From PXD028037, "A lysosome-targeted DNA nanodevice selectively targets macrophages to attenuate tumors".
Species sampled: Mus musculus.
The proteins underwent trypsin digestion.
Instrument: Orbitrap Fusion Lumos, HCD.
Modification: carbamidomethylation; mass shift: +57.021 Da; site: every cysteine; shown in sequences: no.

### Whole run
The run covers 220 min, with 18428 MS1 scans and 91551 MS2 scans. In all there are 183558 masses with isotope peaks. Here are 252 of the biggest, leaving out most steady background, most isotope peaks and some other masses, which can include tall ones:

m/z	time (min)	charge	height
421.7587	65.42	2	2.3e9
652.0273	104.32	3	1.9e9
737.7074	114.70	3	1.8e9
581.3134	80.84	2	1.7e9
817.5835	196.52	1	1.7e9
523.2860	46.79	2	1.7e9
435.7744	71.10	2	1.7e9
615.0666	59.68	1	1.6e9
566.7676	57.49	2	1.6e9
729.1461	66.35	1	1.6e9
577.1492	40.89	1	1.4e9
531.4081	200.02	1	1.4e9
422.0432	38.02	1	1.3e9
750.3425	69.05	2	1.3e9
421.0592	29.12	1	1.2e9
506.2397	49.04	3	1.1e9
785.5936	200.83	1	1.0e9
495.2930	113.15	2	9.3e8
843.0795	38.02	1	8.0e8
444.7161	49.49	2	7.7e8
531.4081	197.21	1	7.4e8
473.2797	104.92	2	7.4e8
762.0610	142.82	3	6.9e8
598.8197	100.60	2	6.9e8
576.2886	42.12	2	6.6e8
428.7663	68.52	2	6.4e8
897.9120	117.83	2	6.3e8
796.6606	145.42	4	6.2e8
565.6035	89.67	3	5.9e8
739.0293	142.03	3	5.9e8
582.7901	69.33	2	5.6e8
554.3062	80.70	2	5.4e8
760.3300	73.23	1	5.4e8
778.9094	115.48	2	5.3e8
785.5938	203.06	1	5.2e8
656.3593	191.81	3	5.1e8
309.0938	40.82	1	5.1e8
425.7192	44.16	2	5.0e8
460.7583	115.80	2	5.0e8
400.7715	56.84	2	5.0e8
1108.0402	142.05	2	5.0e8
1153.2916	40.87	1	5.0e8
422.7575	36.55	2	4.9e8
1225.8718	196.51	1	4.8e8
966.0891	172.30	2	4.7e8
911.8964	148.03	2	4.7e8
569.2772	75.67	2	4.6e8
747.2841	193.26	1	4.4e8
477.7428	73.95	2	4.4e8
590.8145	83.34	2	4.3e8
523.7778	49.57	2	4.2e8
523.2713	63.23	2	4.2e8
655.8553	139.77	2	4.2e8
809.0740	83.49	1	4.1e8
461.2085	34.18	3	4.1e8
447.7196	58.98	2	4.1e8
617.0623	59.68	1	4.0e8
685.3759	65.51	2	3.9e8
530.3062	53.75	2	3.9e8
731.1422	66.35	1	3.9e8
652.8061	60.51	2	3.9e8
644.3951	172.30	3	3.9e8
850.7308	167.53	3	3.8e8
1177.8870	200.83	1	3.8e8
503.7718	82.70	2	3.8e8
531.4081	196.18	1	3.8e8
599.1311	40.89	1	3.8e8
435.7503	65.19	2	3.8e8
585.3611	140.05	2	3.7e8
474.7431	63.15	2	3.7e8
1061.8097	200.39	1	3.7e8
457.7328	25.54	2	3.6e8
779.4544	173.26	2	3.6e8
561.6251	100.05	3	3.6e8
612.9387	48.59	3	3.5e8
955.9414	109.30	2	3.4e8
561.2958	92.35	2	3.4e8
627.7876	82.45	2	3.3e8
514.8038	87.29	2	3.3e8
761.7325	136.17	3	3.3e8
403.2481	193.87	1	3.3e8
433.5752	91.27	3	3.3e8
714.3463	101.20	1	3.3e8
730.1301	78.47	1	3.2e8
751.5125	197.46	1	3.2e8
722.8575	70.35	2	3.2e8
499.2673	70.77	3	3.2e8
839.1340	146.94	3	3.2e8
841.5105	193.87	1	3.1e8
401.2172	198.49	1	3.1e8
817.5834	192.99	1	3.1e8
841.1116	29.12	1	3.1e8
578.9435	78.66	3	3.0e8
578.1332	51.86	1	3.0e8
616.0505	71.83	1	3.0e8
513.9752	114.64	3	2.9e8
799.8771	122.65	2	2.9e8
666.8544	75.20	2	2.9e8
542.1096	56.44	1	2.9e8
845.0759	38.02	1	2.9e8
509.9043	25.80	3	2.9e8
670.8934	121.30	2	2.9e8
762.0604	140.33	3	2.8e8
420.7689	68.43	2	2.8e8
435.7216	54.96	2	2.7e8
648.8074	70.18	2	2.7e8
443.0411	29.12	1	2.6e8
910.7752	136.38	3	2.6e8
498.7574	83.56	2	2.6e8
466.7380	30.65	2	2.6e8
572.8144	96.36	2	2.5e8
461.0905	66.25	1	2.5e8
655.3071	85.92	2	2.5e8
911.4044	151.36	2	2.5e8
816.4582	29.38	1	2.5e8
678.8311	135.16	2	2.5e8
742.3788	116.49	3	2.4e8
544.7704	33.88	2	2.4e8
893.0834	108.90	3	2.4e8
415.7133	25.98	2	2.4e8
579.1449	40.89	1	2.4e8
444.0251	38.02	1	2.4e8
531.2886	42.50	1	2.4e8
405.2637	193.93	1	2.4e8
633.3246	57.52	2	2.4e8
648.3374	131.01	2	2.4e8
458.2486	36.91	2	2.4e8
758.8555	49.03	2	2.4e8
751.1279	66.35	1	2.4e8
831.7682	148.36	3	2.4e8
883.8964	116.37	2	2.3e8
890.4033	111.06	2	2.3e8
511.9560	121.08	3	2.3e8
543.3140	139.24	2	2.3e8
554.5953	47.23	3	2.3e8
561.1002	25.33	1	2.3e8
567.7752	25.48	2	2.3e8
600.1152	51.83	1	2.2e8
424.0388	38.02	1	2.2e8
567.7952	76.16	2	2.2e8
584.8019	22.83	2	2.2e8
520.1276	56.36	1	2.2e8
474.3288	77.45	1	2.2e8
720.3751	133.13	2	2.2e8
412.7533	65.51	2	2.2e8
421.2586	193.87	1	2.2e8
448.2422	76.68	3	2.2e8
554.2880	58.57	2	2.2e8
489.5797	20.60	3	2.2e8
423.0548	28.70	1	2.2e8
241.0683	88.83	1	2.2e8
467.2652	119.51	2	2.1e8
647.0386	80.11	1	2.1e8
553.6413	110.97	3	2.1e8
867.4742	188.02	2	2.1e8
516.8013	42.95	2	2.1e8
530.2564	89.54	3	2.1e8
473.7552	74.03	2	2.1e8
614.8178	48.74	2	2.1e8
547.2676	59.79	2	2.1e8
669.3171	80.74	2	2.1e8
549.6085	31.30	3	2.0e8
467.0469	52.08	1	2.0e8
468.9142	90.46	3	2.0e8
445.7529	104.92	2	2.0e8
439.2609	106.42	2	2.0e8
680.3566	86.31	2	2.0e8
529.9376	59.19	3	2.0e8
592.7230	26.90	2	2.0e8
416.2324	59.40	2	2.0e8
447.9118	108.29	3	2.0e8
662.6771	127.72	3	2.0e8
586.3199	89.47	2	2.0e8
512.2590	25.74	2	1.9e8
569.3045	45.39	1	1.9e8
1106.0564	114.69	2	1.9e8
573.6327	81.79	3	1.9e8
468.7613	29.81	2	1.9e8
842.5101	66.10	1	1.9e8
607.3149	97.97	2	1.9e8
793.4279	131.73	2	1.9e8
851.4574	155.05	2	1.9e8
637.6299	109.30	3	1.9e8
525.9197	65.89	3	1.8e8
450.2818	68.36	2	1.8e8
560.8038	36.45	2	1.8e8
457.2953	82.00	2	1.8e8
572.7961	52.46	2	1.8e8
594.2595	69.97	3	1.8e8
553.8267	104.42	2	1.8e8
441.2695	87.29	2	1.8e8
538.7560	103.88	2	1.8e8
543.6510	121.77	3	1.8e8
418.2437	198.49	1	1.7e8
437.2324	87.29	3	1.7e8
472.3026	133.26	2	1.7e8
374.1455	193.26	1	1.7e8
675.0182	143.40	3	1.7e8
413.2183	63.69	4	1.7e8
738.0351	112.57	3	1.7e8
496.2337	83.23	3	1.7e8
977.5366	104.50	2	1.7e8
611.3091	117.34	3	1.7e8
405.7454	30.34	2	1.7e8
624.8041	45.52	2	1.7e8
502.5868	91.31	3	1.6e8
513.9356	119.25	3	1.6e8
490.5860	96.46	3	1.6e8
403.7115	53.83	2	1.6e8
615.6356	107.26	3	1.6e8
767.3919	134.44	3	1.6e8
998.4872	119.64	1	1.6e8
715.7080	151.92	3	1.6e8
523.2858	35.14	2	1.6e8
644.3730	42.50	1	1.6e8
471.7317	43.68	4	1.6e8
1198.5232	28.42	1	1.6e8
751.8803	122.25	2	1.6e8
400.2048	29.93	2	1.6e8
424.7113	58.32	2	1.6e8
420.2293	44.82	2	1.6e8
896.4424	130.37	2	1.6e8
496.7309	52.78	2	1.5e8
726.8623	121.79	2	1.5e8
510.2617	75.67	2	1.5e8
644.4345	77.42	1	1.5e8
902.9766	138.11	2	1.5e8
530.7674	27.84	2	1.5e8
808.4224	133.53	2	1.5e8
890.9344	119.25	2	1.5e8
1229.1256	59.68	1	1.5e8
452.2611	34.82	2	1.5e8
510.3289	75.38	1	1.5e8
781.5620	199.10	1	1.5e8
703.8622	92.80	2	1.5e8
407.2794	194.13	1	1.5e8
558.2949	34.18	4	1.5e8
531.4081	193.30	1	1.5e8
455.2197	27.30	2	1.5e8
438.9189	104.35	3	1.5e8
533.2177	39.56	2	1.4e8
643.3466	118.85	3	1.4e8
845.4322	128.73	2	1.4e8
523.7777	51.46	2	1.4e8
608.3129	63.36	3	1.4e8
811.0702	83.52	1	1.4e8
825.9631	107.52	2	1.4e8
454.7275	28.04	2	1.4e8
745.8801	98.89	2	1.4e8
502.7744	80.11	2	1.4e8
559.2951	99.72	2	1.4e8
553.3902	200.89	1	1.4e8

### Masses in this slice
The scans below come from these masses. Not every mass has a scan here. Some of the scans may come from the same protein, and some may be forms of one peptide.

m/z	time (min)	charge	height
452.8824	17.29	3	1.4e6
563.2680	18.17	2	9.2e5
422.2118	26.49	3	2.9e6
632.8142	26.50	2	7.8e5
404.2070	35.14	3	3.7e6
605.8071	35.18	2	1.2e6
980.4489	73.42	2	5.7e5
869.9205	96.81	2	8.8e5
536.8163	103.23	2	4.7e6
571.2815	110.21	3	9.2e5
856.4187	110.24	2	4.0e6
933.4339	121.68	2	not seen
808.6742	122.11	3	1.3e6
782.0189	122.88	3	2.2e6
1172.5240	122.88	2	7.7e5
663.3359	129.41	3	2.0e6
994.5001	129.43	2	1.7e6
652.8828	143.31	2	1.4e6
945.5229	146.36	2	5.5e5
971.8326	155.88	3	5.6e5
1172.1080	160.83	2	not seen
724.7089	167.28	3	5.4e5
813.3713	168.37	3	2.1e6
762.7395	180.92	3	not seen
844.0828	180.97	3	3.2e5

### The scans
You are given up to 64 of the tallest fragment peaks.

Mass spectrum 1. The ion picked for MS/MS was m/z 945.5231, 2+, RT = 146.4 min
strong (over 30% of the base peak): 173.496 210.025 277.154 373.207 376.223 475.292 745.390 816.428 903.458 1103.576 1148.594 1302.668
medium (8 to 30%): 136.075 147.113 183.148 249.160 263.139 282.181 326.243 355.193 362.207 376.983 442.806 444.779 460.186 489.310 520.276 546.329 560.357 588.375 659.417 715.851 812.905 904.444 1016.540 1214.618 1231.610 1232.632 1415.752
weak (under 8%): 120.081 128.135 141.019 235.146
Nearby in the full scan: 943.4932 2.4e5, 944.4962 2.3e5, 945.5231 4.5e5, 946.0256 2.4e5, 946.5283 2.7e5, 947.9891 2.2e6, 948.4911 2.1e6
Suggested sequence: IYVVLAQSISAPQFPEK
Estimated confidence: near certain
Alternatives: -
Protein: Phosphatidylcholine transfer protein (Pctp, P53808)
Peak labels: 120.08 (Imm-F); 136.08 (Imm-Y); 147.11 (y1); 235.15 (internal YV-28); 249.16 (a2); 263.14 (internal YV); 277.15 (b2); 355.19 (y3-18); 362.21 (internal YVV); 373.21 (y3); 376.22 (b3); 475.29 (b4); 520.28 (y4); 588.38 (b5); 659.42 (b6); 745.39 (y6); 816.43 (y7); 903.46 (y8); 1016.54 (y9); 1103.58 (y10); 1302.67 (y12); 1415.75 (y13)

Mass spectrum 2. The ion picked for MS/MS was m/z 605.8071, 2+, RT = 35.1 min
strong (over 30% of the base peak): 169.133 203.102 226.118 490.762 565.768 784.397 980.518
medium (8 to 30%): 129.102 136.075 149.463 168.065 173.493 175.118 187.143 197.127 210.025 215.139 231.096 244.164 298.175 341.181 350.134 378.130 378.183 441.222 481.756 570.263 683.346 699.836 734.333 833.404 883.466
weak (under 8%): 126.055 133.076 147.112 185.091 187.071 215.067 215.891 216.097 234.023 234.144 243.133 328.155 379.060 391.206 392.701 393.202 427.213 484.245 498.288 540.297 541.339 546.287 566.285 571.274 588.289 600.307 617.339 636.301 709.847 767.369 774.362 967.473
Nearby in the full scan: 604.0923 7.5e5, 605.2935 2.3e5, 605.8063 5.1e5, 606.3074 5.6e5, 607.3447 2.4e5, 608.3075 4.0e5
Suggested sequence: TEPVTLEHER
Estimated confidence: near certain
Alternatives: -
Protein: Lysophosphatidylserine lipase ABHD12 (Abhd12, Q99LR1)
Peak labels: 169.13 (internal PV-28); 175.12 (y1); 187.14 (internal TL-28); 197.13 (internal PV); 203.10 (a2); 215.14 (internal TL); 231.10 (b2); 243.13 (internal LE); 298.18 (internal PVT); 328.16 (b3); 392.70 (y6^2); 427.21 (b4); 441.22 (y3); 481.76 (y8-18^2); 490.76 (y8^2); 546.29 (y9-18^2); 570.26 (y4); 683.35 (y5); 767.37 (y6-17); 784.40 (y6); 883.47 (y7); 980.52 (y8)

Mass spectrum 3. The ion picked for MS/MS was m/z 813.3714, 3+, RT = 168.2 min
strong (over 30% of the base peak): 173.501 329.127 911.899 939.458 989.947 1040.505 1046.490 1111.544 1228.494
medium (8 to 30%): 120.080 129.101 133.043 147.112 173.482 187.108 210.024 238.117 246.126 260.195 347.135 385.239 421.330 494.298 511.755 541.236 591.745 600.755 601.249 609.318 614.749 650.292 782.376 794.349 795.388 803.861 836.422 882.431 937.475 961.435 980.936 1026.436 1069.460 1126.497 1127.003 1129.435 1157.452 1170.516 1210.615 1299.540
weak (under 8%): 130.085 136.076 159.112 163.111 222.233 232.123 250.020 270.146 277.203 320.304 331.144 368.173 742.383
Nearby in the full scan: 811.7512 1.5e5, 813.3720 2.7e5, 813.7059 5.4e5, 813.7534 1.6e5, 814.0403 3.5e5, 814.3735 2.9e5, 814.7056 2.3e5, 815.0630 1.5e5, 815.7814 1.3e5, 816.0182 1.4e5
Suggested sequence: VSCLGVTDDGMAVATGSWDSFLK, carrying a sodium ion in place of a proton (+21.982 Da) at an undetermined site
Estimated confidence: very likely
Alternatives: -
Protein: Guanine nucleotide-binding protein G(I)/G(S)/G(T) subunit beta-2 (Gnb2, P62880) (or a close relative)
Peak labels: 120.08 (Imm-F); 129.10 (y1-18); 130.09 (y1-17); 133.04 (Imm-C(cam)); 147.11 (y1); 159.11 (a2); 187.11 (b2); 260.20 (y2); 329.13 (b3-18); 331.14 (internal CLG); 347.14 (b3); 494.30 (y4); 511.76 (y9-18^2); 609.32 (y5); 795.39 (y6); 803.86 (y15^2); 882.43 (y7); 911.90 (y17^2); 939.46 (y8); 961.44 (y18^2); 980.94 (y19-18^2); 989.95 (y19^2); 1026.44 (b10); 1040.51 (y9); 1046.49 (y20^2); 1111.54 (y10); 1126.50 (y21^2); 1127.00 (y21^2 13C); 1157.45 (b11); 1210.62 (y11); 1228.49 (b12)

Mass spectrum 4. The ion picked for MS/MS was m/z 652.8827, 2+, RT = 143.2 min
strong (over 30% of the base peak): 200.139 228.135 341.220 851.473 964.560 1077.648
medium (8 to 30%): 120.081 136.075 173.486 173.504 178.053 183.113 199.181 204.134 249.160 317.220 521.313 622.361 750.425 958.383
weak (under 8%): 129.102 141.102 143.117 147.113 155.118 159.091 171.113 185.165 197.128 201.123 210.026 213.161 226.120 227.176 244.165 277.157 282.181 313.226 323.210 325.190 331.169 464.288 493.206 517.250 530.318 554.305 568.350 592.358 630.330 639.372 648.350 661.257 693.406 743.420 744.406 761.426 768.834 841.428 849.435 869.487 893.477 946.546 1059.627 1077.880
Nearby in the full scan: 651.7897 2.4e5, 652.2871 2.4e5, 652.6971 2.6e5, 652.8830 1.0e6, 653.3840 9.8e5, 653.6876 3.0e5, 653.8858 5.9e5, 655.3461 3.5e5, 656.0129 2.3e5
Suggested sequence: NILLTGATGFLGK
Estimated confidence: near certain
Alternatives: -
Protein: Fatty acyl-CoA reductase 1 (Far1, Q922J9)
Peak labels: 120.08 (Imm-F); 129.10 (y1-18); 143.12 (internal LG-28); 147.11 (y1); 171.11 (internal LG); 199.18 (internal IL-28); 200.14 (a2); 204.13 (y2); 227.18 (internal IL); 228.14 (b2); 313.23 (a3); 317.22 (y3); 323.21 (b3-18); 341.22 (b3); 464.29 (y4); 521.31 (y5); 530.32 (y11-18^2); 622.36 (y6); 693.41 (y7); 750.43 (y8); 851.47 (y9); 946.55 (y10-18); 964.56 (y10); 1059.63 (y11-18); 1077.65 (y11)

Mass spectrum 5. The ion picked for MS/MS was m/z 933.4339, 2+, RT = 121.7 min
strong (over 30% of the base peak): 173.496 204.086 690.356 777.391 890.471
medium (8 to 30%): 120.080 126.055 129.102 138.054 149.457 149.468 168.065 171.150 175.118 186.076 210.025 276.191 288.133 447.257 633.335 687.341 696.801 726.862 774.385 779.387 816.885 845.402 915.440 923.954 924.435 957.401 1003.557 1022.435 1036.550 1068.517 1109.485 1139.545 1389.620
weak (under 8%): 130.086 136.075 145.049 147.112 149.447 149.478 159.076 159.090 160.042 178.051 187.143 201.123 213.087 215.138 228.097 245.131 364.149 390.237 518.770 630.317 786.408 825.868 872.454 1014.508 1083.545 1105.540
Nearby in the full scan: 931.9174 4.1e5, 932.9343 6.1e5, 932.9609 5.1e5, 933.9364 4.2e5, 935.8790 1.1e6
Suggested sequence: FESIMEDVEVGPGETAR
Estimated confidence: very likely
Alternatives: -
Protein: Striated muscle-specific serine/threonine-protein kinase (Speg, Q62407)
Peak labels: 120.08 (Imm-F); 175.12 (y1); 364.15 (b3); 630.32 (y6); 687.34 (y7); 786.41 (y8); 915.44 (y9); 1014.51 (y10); 1389.62 (y13)

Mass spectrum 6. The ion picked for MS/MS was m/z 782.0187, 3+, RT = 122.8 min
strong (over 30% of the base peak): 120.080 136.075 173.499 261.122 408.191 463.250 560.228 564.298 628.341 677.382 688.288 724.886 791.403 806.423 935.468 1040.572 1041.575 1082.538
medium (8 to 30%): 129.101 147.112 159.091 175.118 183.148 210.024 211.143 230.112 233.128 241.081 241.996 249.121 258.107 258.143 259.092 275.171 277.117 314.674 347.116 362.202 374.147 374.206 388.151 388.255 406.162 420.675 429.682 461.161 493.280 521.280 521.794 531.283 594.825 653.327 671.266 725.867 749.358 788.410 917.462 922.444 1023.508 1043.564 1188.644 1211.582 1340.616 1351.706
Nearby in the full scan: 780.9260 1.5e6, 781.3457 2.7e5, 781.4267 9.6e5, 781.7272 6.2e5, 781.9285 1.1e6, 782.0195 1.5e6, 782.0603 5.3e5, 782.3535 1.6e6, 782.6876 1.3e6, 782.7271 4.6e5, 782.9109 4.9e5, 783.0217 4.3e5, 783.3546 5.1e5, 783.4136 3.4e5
Suggested sequence: WCNVQSTQEEFEELTTSQK
Estimated confidence: near certain
Alternatives: -
Protein: Deoxycytidine kinase (Dck, P43346)
Peak labels: 120.08 (Imm-F); 129.10 (y1-18); 147.11 (y1); 159.09 (Imm-W); 258.14 (y2-17); 275.17 (y2); 347.12 (b2); 362.20 (y3); 374.15 (internal CNV); 388.15 (internal EEF-18); 406.16 (internal EEF); 461.16 (b3); 463.25 (y4); 560.23 (b4); 564.30 (y5); 671.27 (b5-17); 677.38 (y6); 688.29 (b5); 788.41 (y7-18); 806.42 (y7); 917.46 (y8-18); 935.47 (y8); 1082.54 (y9); 1211.58 (y10); 1340.62 (y11)

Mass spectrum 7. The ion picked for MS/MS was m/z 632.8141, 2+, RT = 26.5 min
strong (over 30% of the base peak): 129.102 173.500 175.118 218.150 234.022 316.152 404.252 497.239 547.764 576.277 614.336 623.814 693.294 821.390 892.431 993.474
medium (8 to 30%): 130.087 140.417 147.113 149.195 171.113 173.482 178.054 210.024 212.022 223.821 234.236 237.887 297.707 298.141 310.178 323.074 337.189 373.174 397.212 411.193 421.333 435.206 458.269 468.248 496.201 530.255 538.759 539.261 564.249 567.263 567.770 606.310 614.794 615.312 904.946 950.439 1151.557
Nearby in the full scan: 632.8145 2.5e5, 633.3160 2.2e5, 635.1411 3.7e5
Suggested sequence: LGTTAKEEMER
Estimated confidence: near certain
Alternatives: -
Protein: Succinate dehydrogenase cytochrome b560 subunit, mitochondrial (Sdhc, Q9CZB0)
Peak labels: 171.11 (b2); 175.12 (y1); 411.19 (y6^2); 435.21 (y3); 497.24 (y8^2); 538.76 (y9-18^2); 539.26 (y9-18^2 13C); 547.76 (y9^2); 564.25 (y4); 567.26 (y10-18^2); 567.77 (y10-17^2); 576.28 (y10^2); 623.81 (precursor-18^2); 693.29 (y5); 821.39 (y6); 892.43 (y7); 993.47 (y8); 1151.56 (y10)

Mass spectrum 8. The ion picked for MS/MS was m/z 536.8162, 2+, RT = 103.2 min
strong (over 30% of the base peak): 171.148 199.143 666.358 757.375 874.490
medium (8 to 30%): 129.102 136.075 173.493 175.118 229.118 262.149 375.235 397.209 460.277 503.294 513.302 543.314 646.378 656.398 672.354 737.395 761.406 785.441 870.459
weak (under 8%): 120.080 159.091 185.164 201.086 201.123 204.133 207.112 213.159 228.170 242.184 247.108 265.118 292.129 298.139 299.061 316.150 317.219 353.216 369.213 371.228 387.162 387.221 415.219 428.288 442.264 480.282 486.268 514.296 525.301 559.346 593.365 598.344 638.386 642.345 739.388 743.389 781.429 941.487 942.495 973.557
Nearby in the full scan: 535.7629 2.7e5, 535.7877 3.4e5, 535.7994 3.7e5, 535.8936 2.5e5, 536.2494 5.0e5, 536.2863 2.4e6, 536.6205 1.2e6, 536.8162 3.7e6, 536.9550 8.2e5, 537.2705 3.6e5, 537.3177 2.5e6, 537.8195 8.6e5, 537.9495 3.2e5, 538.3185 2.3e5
Suggested sequence: VVLDSVKLEA
Estimated confidence: near certain
Alternatives: -
Protein: Tubulin-specific chaperone A (Tbca, P48428)
Peak labels: 171.15 (a2); 199.14 (b2); 201.09 (y2-18); 298.14 (internal LDS-18); 316.15 (internal LDS); 371.23 (b7^2); 415.22 (internal VLDS); 428.29 (internal SVKL); 442.26 (y4-18); 460.28 (y4); 559.35 (y5); 646.38 (y6); 743.39 (y7-18); 761.41 (y7); 874.49 (y8); 973.56 (y9)

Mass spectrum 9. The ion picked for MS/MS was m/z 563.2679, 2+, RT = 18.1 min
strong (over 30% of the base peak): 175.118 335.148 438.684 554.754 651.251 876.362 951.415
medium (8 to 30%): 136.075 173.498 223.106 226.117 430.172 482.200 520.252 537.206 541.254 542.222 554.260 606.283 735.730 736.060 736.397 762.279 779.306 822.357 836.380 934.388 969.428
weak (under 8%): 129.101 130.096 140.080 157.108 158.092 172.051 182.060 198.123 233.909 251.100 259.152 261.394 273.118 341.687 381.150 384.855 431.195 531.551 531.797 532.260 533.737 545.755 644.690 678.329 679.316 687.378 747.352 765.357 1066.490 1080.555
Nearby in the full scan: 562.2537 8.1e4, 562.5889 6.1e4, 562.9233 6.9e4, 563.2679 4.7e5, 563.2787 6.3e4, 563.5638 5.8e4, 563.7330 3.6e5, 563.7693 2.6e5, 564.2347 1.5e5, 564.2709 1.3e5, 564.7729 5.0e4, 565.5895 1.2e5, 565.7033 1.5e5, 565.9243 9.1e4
Suggested sequence: RFSEGTSADR
Estimated confidence: near certain
Alternatives: -
Protein: 26S proteasome regulatory subunit 10B (Psmc6, P62334)
Peak labels: 157.11 (y1-18); 158.09 (y1-17); 175.12 (y1); 273.12 (y2-17); 431.20 (y4-17); 520.25 (b4); 554.26 (precursor-18^2); 554.75 (precursor-17^2); 606.28 (y6); 678.33 (b6); 747.35 (b7-18); 765.36 (b7); 822.36 (y8); 836.38 (b8); 934.39 (b9-17); 951.42 (b9); 969.43 (y9)

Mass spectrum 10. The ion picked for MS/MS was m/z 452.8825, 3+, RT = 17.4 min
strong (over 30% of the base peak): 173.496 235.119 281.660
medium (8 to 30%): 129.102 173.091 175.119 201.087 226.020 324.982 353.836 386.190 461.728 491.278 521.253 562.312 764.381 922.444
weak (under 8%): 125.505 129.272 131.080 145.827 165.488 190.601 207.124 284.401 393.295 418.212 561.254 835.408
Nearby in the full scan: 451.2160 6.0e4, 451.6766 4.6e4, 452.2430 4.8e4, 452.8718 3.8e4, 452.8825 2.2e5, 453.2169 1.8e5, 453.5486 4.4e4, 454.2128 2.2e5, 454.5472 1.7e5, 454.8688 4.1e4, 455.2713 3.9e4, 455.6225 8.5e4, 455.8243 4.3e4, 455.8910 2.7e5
Suggested sequence: AEPHSASDAGMKR
Estimated confidence: near certain
Alternatives: -
Protein: Lysophosphatidylserine lipase ABHD12 (Abhd12, Q99LR1)
Peak labels: 173.09 (a2); 175.12 (y1); 201.09 (b2); 207.12 (internal PH-28); 235.12 (internal PH); 281.66 (y5^2); 353.84 (y10^3); 386.19 (y11^3); 418.21 (y8^2); 461.73 (y9^2); 491.28 (y4); 521.25 (y10-18^2); 562.31 (y5); 764.38 (y7); 835.41 (y8); 922.44 (y9)

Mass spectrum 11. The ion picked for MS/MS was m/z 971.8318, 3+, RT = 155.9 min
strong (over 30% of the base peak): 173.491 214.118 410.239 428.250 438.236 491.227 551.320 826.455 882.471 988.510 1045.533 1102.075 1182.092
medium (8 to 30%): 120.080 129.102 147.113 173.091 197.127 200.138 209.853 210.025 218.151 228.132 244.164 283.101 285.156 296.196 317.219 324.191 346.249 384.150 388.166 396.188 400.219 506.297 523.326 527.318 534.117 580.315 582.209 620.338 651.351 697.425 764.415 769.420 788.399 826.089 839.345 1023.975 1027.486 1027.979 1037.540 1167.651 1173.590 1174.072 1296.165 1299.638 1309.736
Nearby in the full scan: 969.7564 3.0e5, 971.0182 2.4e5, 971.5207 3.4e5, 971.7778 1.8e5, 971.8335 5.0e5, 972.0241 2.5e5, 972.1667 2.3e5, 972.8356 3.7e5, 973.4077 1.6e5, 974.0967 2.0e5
Suggested sequence: (pyro)-QLVNICINPDPEKRPDIAYVYDVAK
Estimated confidence: very likely
Alternatives: -
Protein: Serine/threonine-protein kinase Nek7 (Nek7, Q9ES74)
Peak labels: 129.10 (y1-18); 147.11 (y1); 197.13 (a2); 200.14 (y2-18); 218.15 (y2); 296.20 (a3); 317.22 (y3); 324.19 (b3); 388.17 (internal NIC); 410.24 (a4); 438.24 (b4); 523.33 (a5); 551.32 (b5); 769.42 (y13^2); 882.47 (y15^2); 988.51 (y17^2); 1045.53 (y18^2); 1102.08 (y19^2); 1182.09 (y20^2)

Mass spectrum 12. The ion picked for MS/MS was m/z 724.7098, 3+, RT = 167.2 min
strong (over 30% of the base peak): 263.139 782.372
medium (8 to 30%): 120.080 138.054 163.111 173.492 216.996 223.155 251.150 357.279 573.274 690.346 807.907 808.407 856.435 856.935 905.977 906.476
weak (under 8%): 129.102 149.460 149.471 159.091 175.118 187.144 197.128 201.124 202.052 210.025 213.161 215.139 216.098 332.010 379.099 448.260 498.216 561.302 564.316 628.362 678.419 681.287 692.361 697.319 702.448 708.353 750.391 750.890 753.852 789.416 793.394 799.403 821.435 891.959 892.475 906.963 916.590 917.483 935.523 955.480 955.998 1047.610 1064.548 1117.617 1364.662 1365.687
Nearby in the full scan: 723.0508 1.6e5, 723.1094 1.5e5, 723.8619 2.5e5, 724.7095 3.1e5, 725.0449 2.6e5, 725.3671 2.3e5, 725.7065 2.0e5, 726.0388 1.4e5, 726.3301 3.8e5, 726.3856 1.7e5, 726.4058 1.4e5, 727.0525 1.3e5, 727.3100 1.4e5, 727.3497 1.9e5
Suggested sequence: HISCPLLILHAEDDPVVPF
Estimated confidence: near certain
Alternatives: -
Protein: Lysophosphatidylserine lipase ABHD12 (Abhd12, Q99LR1)
Peak labels: 120.08 (Imm-F); 223.16 (a2); 251.15 (b2); 263.14 (y2); 498.22 (b4); 628.36 (b11^2); 690.35 (b6-18); 708.35 (b6); 750.39 (b13^2); 750.89 (b13^2 13C); 807.91 (b14^2); 808.41 (b14^2 13C); 821.44 (b7); 856.44 (b15^2); 856.94 (b15^2 13C); 905.98 (b16^2); 906.48 (b16^2 13C); 955.48 (b17^2); 1047.61 (b9)

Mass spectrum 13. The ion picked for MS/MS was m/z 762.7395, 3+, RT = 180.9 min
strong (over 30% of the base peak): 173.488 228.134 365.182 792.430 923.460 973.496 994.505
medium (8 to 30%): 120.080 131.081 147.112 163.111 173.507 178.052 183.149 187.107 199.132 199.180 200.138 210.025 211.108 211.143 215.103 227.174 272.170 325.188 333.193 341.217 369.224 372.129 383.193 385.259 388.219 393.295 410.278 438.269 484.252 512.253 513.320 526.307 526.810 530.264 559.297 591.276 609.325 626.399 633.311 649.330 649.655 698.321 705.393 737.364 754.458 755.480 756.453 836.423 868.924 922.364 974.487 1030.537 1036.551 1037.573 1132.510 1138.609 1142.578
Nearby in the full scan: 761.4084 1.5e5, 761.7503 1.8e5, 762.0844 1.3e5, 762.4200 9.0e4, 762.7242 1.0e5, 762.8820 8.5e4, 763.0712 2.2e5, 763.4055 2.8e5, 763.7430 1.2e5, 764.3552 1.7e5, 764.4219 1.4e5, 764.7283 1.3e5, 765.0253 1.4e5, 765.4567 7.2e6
Suggested sequence: LLNPEIEAEQILMSPNSFIK
Estimated confidence: very likely
Alternatives: -
Protein: Nuclear pore membrane glycoprotein 210 (Nup210, Q9QY81)
Peak labels: 120.08 (Imm-F); 147.11 (y1); 199.18 (a2); 227.17 (b2); 325.19 (internal LNP); 341.22 (b3); 410.28 (a4); 438.27 (b4); 649.33 (y17^3); 705.39 (y6); 792.43 (y7); 923.46 (y8); 973.50 (y17^2); 1036.55 (y9)

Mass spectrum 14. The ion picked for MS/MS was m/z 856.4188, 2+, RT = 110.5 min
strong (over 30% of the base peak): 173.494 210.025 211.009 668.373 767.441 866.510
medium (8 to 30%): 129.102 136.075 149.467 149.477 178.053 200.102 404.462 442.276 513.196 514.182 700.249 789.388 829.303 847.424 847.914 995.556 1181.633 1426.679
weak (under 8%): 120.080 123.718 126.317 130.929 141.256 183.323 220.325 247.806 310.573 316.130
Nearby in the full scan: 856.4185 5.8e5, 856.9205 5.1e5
Suggested sequence: QASEDWEVVPEPVAR
Estimated confidence: near certain
Alternatives: -
Protein: Deoxycytidine kinase (Dck, P43346)
Peak labels: 200.10 (b2); 316.13 (internal WE); 442.28 (y4); 513.20 (b5-18); 514.18 (b5-17); 668.37 (y6); 767.44 (y7); 829.30 (b7-17); 866.51 (y8); 995.56 (y9); 1181.63 (y10)

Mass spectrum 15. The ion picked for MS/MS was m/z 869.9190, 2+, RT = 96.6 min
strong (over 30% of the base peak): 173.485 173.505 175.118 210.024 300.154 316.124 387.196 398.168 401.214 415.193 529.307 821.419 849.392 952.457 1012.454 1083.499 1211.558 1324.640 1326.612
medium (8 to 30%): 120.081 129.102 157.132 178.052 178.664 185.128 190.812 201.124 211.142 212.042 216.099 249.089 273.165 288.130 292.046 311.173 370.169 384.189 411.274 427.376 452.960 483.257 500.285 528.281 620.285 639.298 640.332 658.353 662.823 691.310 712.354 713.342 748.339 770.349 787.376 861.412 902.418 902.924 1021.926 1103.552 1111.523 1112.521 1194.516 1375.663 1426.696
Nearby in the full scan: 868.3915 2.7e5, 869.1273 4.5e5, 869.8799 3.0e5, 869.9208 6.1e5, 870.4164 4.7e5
Suggested sequence: SGGNVLQMMYEKPER
Estimated confidence: near certain
Alternatives: -
Protein: Deoxycytidine kinase (Dck, P43346)
Peak labels: 175.12 (y1); 288.13 (a4); 316.12 (b4); 384.19 (y3-17); 387.20 (a5); 398.17 (b5-17); 401.21 (y3); 415.19 (b5); 500.29 (a6); 528.28 (b6); 529.31 (y4); 639.30 (b7-17); 640.33 (y5-18); 658.35 (y5); 662.82 (y10^2); 712.35 (y11^2); 770.35 (b8-17); 787.38 (b8); 821.42 (y6); 861.41 (precursor-17^2); 952.46 (y7); 1083.50 (y8); 1194.52 (y9-17); 1211.56 (y9); 1324.64 (y10)

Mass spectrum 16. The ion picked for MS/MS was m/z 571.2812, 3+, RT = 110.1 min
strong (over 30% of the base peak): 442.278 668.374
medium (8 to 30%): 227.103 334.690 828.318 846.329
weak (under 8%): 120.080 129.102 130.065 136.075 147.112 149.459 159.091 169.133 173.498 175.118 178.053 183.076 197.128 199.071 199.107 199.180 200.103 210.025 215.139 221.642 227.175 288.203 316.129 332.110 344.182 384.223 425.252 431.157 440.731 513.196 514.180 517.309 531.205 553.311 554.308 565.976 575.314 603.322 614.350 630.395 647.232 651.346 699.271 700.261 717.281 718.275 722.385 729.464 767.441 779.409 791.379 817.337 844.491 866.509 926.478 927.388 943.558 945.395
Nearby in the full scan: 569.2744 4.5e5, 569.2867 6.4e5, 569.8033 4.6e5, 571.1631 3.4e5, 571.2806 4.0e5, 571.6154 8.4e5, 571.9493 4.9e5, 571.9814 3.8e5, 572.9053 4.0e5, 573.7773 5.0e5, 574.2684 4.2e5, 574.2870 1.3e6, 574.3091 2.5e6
Same neutral mass as scan 14, at another charge and at about the same time. Recurring here: that scan's b2, y4, y6, y7 and y8.
Suggested sequence: QASEDWEVVPEPVAR
Estimated confidence: near certain
Alternatives: -
Protein: Deoxycytidine kinase (Dck, P43346)
Peak labels: 159.09 (Imm-W); 169.13 (internal VP-28); 175.12 (y1); 183.08 (b2-17); 197.13 (internal VP); 199.11 (internal PE-28); 200.10 (b2); 221.64 (y4^2); 227.10 (internal PE); 316.13 (internal WE); 332.11 (internal SED); 334.69 (y6^2); 384.22 (y7^2); 425.25 (y4-17); 431.16 (internal EDW); 442.28 (y4); 513.20 (b5-18); 514.18 (b5-17); 531.21 (b5); 553.31 (y5-18); 651.35 (y6-17); 668.37 (y6); 699.27 (b6-18); 700.26 (b6-17); 717.28 (b6); 767.44 (y7); 828.32 (b7-18); 846.33 (b7); 866.51 (y8); 927.39 (b8-18); 945.40 (b8)
Likely also present: AQVDVLSAALR [z=2] - 288.20 (y2); 517.31 (y5); 630.40 (y6); 729.46 (y7); 844.49 (y8); 943.56 (y9)

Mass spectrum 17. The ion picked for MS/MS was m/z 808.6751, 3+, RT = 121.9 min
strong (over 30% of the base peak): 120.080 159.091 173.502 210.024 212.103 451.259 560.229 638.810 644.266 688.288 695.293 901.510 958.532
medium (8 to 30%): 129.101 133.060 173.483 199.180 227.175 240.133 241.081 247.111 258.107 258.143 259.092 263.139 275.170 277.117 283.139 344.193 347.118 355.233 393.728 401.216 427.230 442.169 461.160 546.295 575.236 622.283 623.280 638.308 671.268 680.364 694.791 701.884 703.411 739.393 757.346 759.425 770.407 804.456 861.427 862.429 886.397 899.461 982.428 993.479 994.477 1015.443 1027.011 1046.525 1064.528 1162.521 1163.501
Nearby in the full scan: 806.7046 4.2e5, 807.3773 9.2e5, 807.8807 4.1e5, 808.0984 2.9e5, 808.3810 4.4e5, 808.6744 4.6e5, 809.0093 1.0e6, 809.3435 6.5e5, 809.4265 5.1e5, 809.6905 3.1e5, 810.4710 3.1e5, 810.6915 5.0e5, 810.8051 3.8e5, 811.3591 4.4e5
Against scan 6, the neutral mass is about 79.97 Da heavier. Recurring here: scan 6's b2, b3, b4, b5 and y2. Shifted by that mass: that scan's y3 to 442.17, y5 to 644.27, y6 to 757.35, y7 to 886.40, y8 to 1015.44.
Suggested sequence: WCNVQSTQEEFEELTTS(ph)QK
Estimated confidence: near certain
Alternatives: -
Protein: Deoxycytidine kinase (Dck, P43346)
Peak labels: 120.08 (Imm-F); 129.10 (y1-18); 159.09 (Imm-W); 258.14 (y2-17); 275.17 (y2); 344.19 (y3-98); 347.12 (b2); 442.17 (y3); 461.16 (b3); 546.30 (y5-98); 560.23 (b4); 644.27 (y5); 671.27 (b5-17); 688.29 (b5); 757.35 (y6); 886.40 (y7); 982.43 (y16^2); 1015.44 (y8); 1064.53 (y9-98); 1162.52 (y9)

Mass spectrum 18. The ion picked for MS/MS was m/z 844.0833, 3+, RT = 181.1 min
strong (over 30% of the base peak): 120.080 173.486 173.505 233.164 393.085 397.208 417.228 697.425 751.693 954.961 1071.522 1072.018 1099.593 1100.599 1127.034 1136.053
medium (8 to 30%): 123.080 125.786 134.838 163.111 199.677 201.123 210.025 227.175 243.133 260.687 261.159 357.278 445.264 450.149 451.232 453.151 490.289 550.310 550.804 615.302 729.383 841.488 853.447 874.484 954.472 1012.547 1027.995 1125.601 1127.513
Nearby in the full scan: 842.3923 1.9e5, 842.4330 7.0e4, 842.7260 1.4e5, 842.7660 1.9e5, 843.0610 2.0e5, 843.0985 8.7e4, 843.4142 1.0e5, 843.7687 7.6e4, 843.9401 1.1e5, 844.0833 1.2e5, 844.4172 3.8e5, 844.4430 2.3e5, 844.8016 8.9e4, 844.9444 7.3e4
Suggested sequence: LFQSFSDALIDGDPQAALEELTK and a sodium ion in place of a proton (+21.982 Da), position not fixed by the fragments
Estimated confidence: toss-up
Alternatives: -
Protein: Protein SGT1 homolog (Sugt1, Q9CX34), if the peptide is right
Peak labels: 120.08 (Imm-F); 233.16 (a2); 261.16 (b2); 490.29 (y4); 550.31 (y10^2); 853.45 (y16^2); 874.48 (y8); 954.47 (y18^2); 1028.00 (y19^2); 1071.52 (y20^2); 1072.02 (y20^2 13C); 1099.59 (y10); 1100.60 (y10 13C); 1127.03 (y21-17^2)

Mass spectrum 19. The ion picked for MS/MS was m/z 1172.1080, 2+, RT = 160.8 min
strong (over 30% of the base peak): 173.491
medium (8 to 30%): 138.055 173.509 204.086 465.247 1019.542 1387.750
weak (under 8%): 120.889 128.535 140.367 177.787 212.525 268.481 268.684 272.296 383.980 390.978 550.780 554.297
Suggested sequence: no reliable match

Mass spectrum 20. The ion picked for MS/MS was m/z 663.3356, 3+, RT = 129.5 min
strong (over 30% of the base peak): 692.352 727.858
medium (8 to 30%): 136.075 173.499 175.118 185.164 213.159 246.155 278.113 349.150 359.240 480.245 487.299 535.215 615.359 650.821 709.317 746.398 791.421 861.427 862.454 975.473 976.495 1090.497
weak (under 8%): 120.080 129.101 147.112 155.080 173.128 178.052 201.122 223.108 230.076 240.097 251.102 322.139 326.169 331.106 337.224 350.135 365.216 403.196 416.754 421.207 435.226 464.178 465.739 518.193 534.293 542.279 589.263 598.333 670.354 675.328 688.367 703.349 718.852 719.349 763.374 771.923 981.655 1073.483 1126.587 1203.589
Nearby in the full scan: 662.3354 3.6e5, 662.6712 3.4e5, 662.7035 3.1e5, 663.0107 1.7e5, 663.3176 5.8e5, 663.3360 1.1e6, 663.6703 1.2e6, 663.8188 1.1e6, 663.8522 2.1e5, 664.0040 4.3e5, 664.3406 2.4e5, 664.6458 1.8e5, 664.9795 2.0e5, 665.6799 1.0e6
Suggested sequence: VLSYAPGPLDNDMQQLAR
Estimated confidence: near certain
Alternatives: -
Protein: Sepiapterin reductase (Spr, Q64105)
Peak labels: 136.08 (Imm-Y); 155.08 (internal PG); 173.13 (internal LS-28); 175.12 (y1); 185.16 (a2); 201.12 (internal LS); 213.16 (b2); 223.11 (internal SY-28); 230.08 (internal DN); 246.16 (y2); 251.10 (internal SY); 322.14 (internal SYA); 326.17 (internal PLD); 359.24 (y3); 365.22 (internal PGPL); 435.23 (internal LSYA); 480.25 (internal PGPLD); 487.30 (y4); 534.29 (b5); 598.33 (y5-17); 615.36 (y5); 650.82 (y11^2); 670.35 (b7-18); 688.37 (b7); 718.85 (y13-18^2); 719.35 (y13-17^2); 727.86 (y13^2); 746.40 (y6); 763.37 (y14^2); 861.43 (y7); 975.47 (y8); 1090.50 (y9); 1203.59 (y10)

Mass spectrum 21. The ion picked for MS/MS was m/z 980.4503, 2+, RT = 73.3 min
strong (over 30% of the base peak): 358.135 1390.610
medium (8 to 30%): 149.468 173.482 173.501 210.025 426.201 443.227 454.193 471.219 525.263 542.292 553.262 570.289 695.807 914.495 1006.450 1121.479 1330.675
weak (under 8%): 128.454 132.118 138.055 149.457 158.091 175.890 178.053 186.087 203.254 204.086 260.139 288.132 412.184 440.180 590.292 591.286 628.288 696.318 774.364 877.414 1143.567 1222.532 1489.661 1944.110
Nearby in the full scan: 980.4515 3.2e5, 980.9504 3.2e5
Suggested sequence: NAGDLVPATDETADAESGAR
Estimated confidence: very likely
Alternatives: -
Protein: CDKN2A-interacting protein (Cdkn2aip, Q8BI72)
Peak labels: 158.09 (a2); 186.09 (b2); 358.14 (b4); 443.23 (a5); 454.19 (b5-17); 471.22 (b5); 542.29 (a6); 553.26 (b6-17); 570.29 (b6); 590.29 (y6); 695.81 (y14^2); 877.41 (y9); 1006.45 (y10); 1121.48 (y11); 1222.53 (y12); 1390.61 (y14); 1489.66 (y15)

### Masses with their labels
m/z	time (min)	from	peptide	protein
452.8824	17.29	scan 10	AEPHSASDAGMKR	Abhd12
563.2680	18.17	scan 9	RFSEGTSADR	Psmc6
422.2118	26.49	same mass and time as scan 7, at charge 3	LGTTAKEEMER	Sdhc
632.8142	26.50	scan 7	LGTTAKEEMER	Sdhc
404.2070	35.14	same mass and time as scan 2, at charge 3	TEPVTLEHER	Abhd12
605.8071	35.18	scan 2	TEPVTLEHER	Abhd12
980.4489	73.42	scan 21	NAGDLVPATDETADAESGAR	Cdkn2aip
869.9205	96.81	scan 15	SGGNVLQMMYEKPER	Dck
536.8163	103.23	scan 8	VVLDSVKLEA	Tbca
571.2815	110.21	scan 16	QASEDWEVVPEPVAR	Dck
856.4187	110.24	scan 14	QASEDWEVVPEPVAR	Dck
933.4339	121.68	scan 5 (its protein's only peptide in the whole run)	FESIMEDVEVGPGETAR	Speg (rests on one peptide)
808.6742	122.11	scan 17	WCNVQSTQEEFEELTTS(ph)QK	Dck
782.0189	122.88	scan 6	WCNVQSTQEEFEELTTSQK	Dck
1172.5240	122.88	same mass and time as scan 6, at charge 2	WCNVQSTQEEFEELTTSQK	Dck
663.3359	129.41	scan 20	VLSYAPGPLDNDMQQLAR	Spr
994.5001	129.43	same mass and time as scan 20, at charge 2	VLSYAPGPLDNDMQQLAR	Spr
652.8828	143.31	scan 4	NILLTGATGFLGK	Far1
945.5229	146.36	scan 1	IYVVLAQSISAPQFPEK	Pctp
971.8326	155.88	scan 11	(pyro)-QLVNICINPDPEKRPDIAYVYDVAK	Nek7
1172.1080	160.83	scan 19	no label	-
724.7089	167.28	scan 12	HISCPLLILHAEDDPVVPF	Abhd12
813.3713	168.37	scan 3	VSCLGVTDDGMAVATGSWDSFLK with a sodium ion in place of a proton (+21.982 Da) (unlocalised)	Gnb2 (or a close relative)
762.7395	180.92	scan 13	LLNPEIEAEQILMSPNSFIK	Nup210
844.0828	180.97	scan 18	LFQSFSDALIDGDPQAALEELTK and a sodium ion in place of a proton (+21.982 Da), position not fixed by the fragments (only a guess)	Sugt1, if the peptide is right

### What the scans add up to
- Scans 2, 10 and 12: 3 peptides of Lysophosphatidylserine lipase ABHD12 (Abhd12, Q99LR1). These scans cover residues 5-14, 48-60 and 320-338 of its 398 residues.
- Scans 6, 14, 15, 16 and 17: 3 peptides of Deoxycytidine kinase (Dck, P43346). These scans cover residues 43-91 of its 260 residues.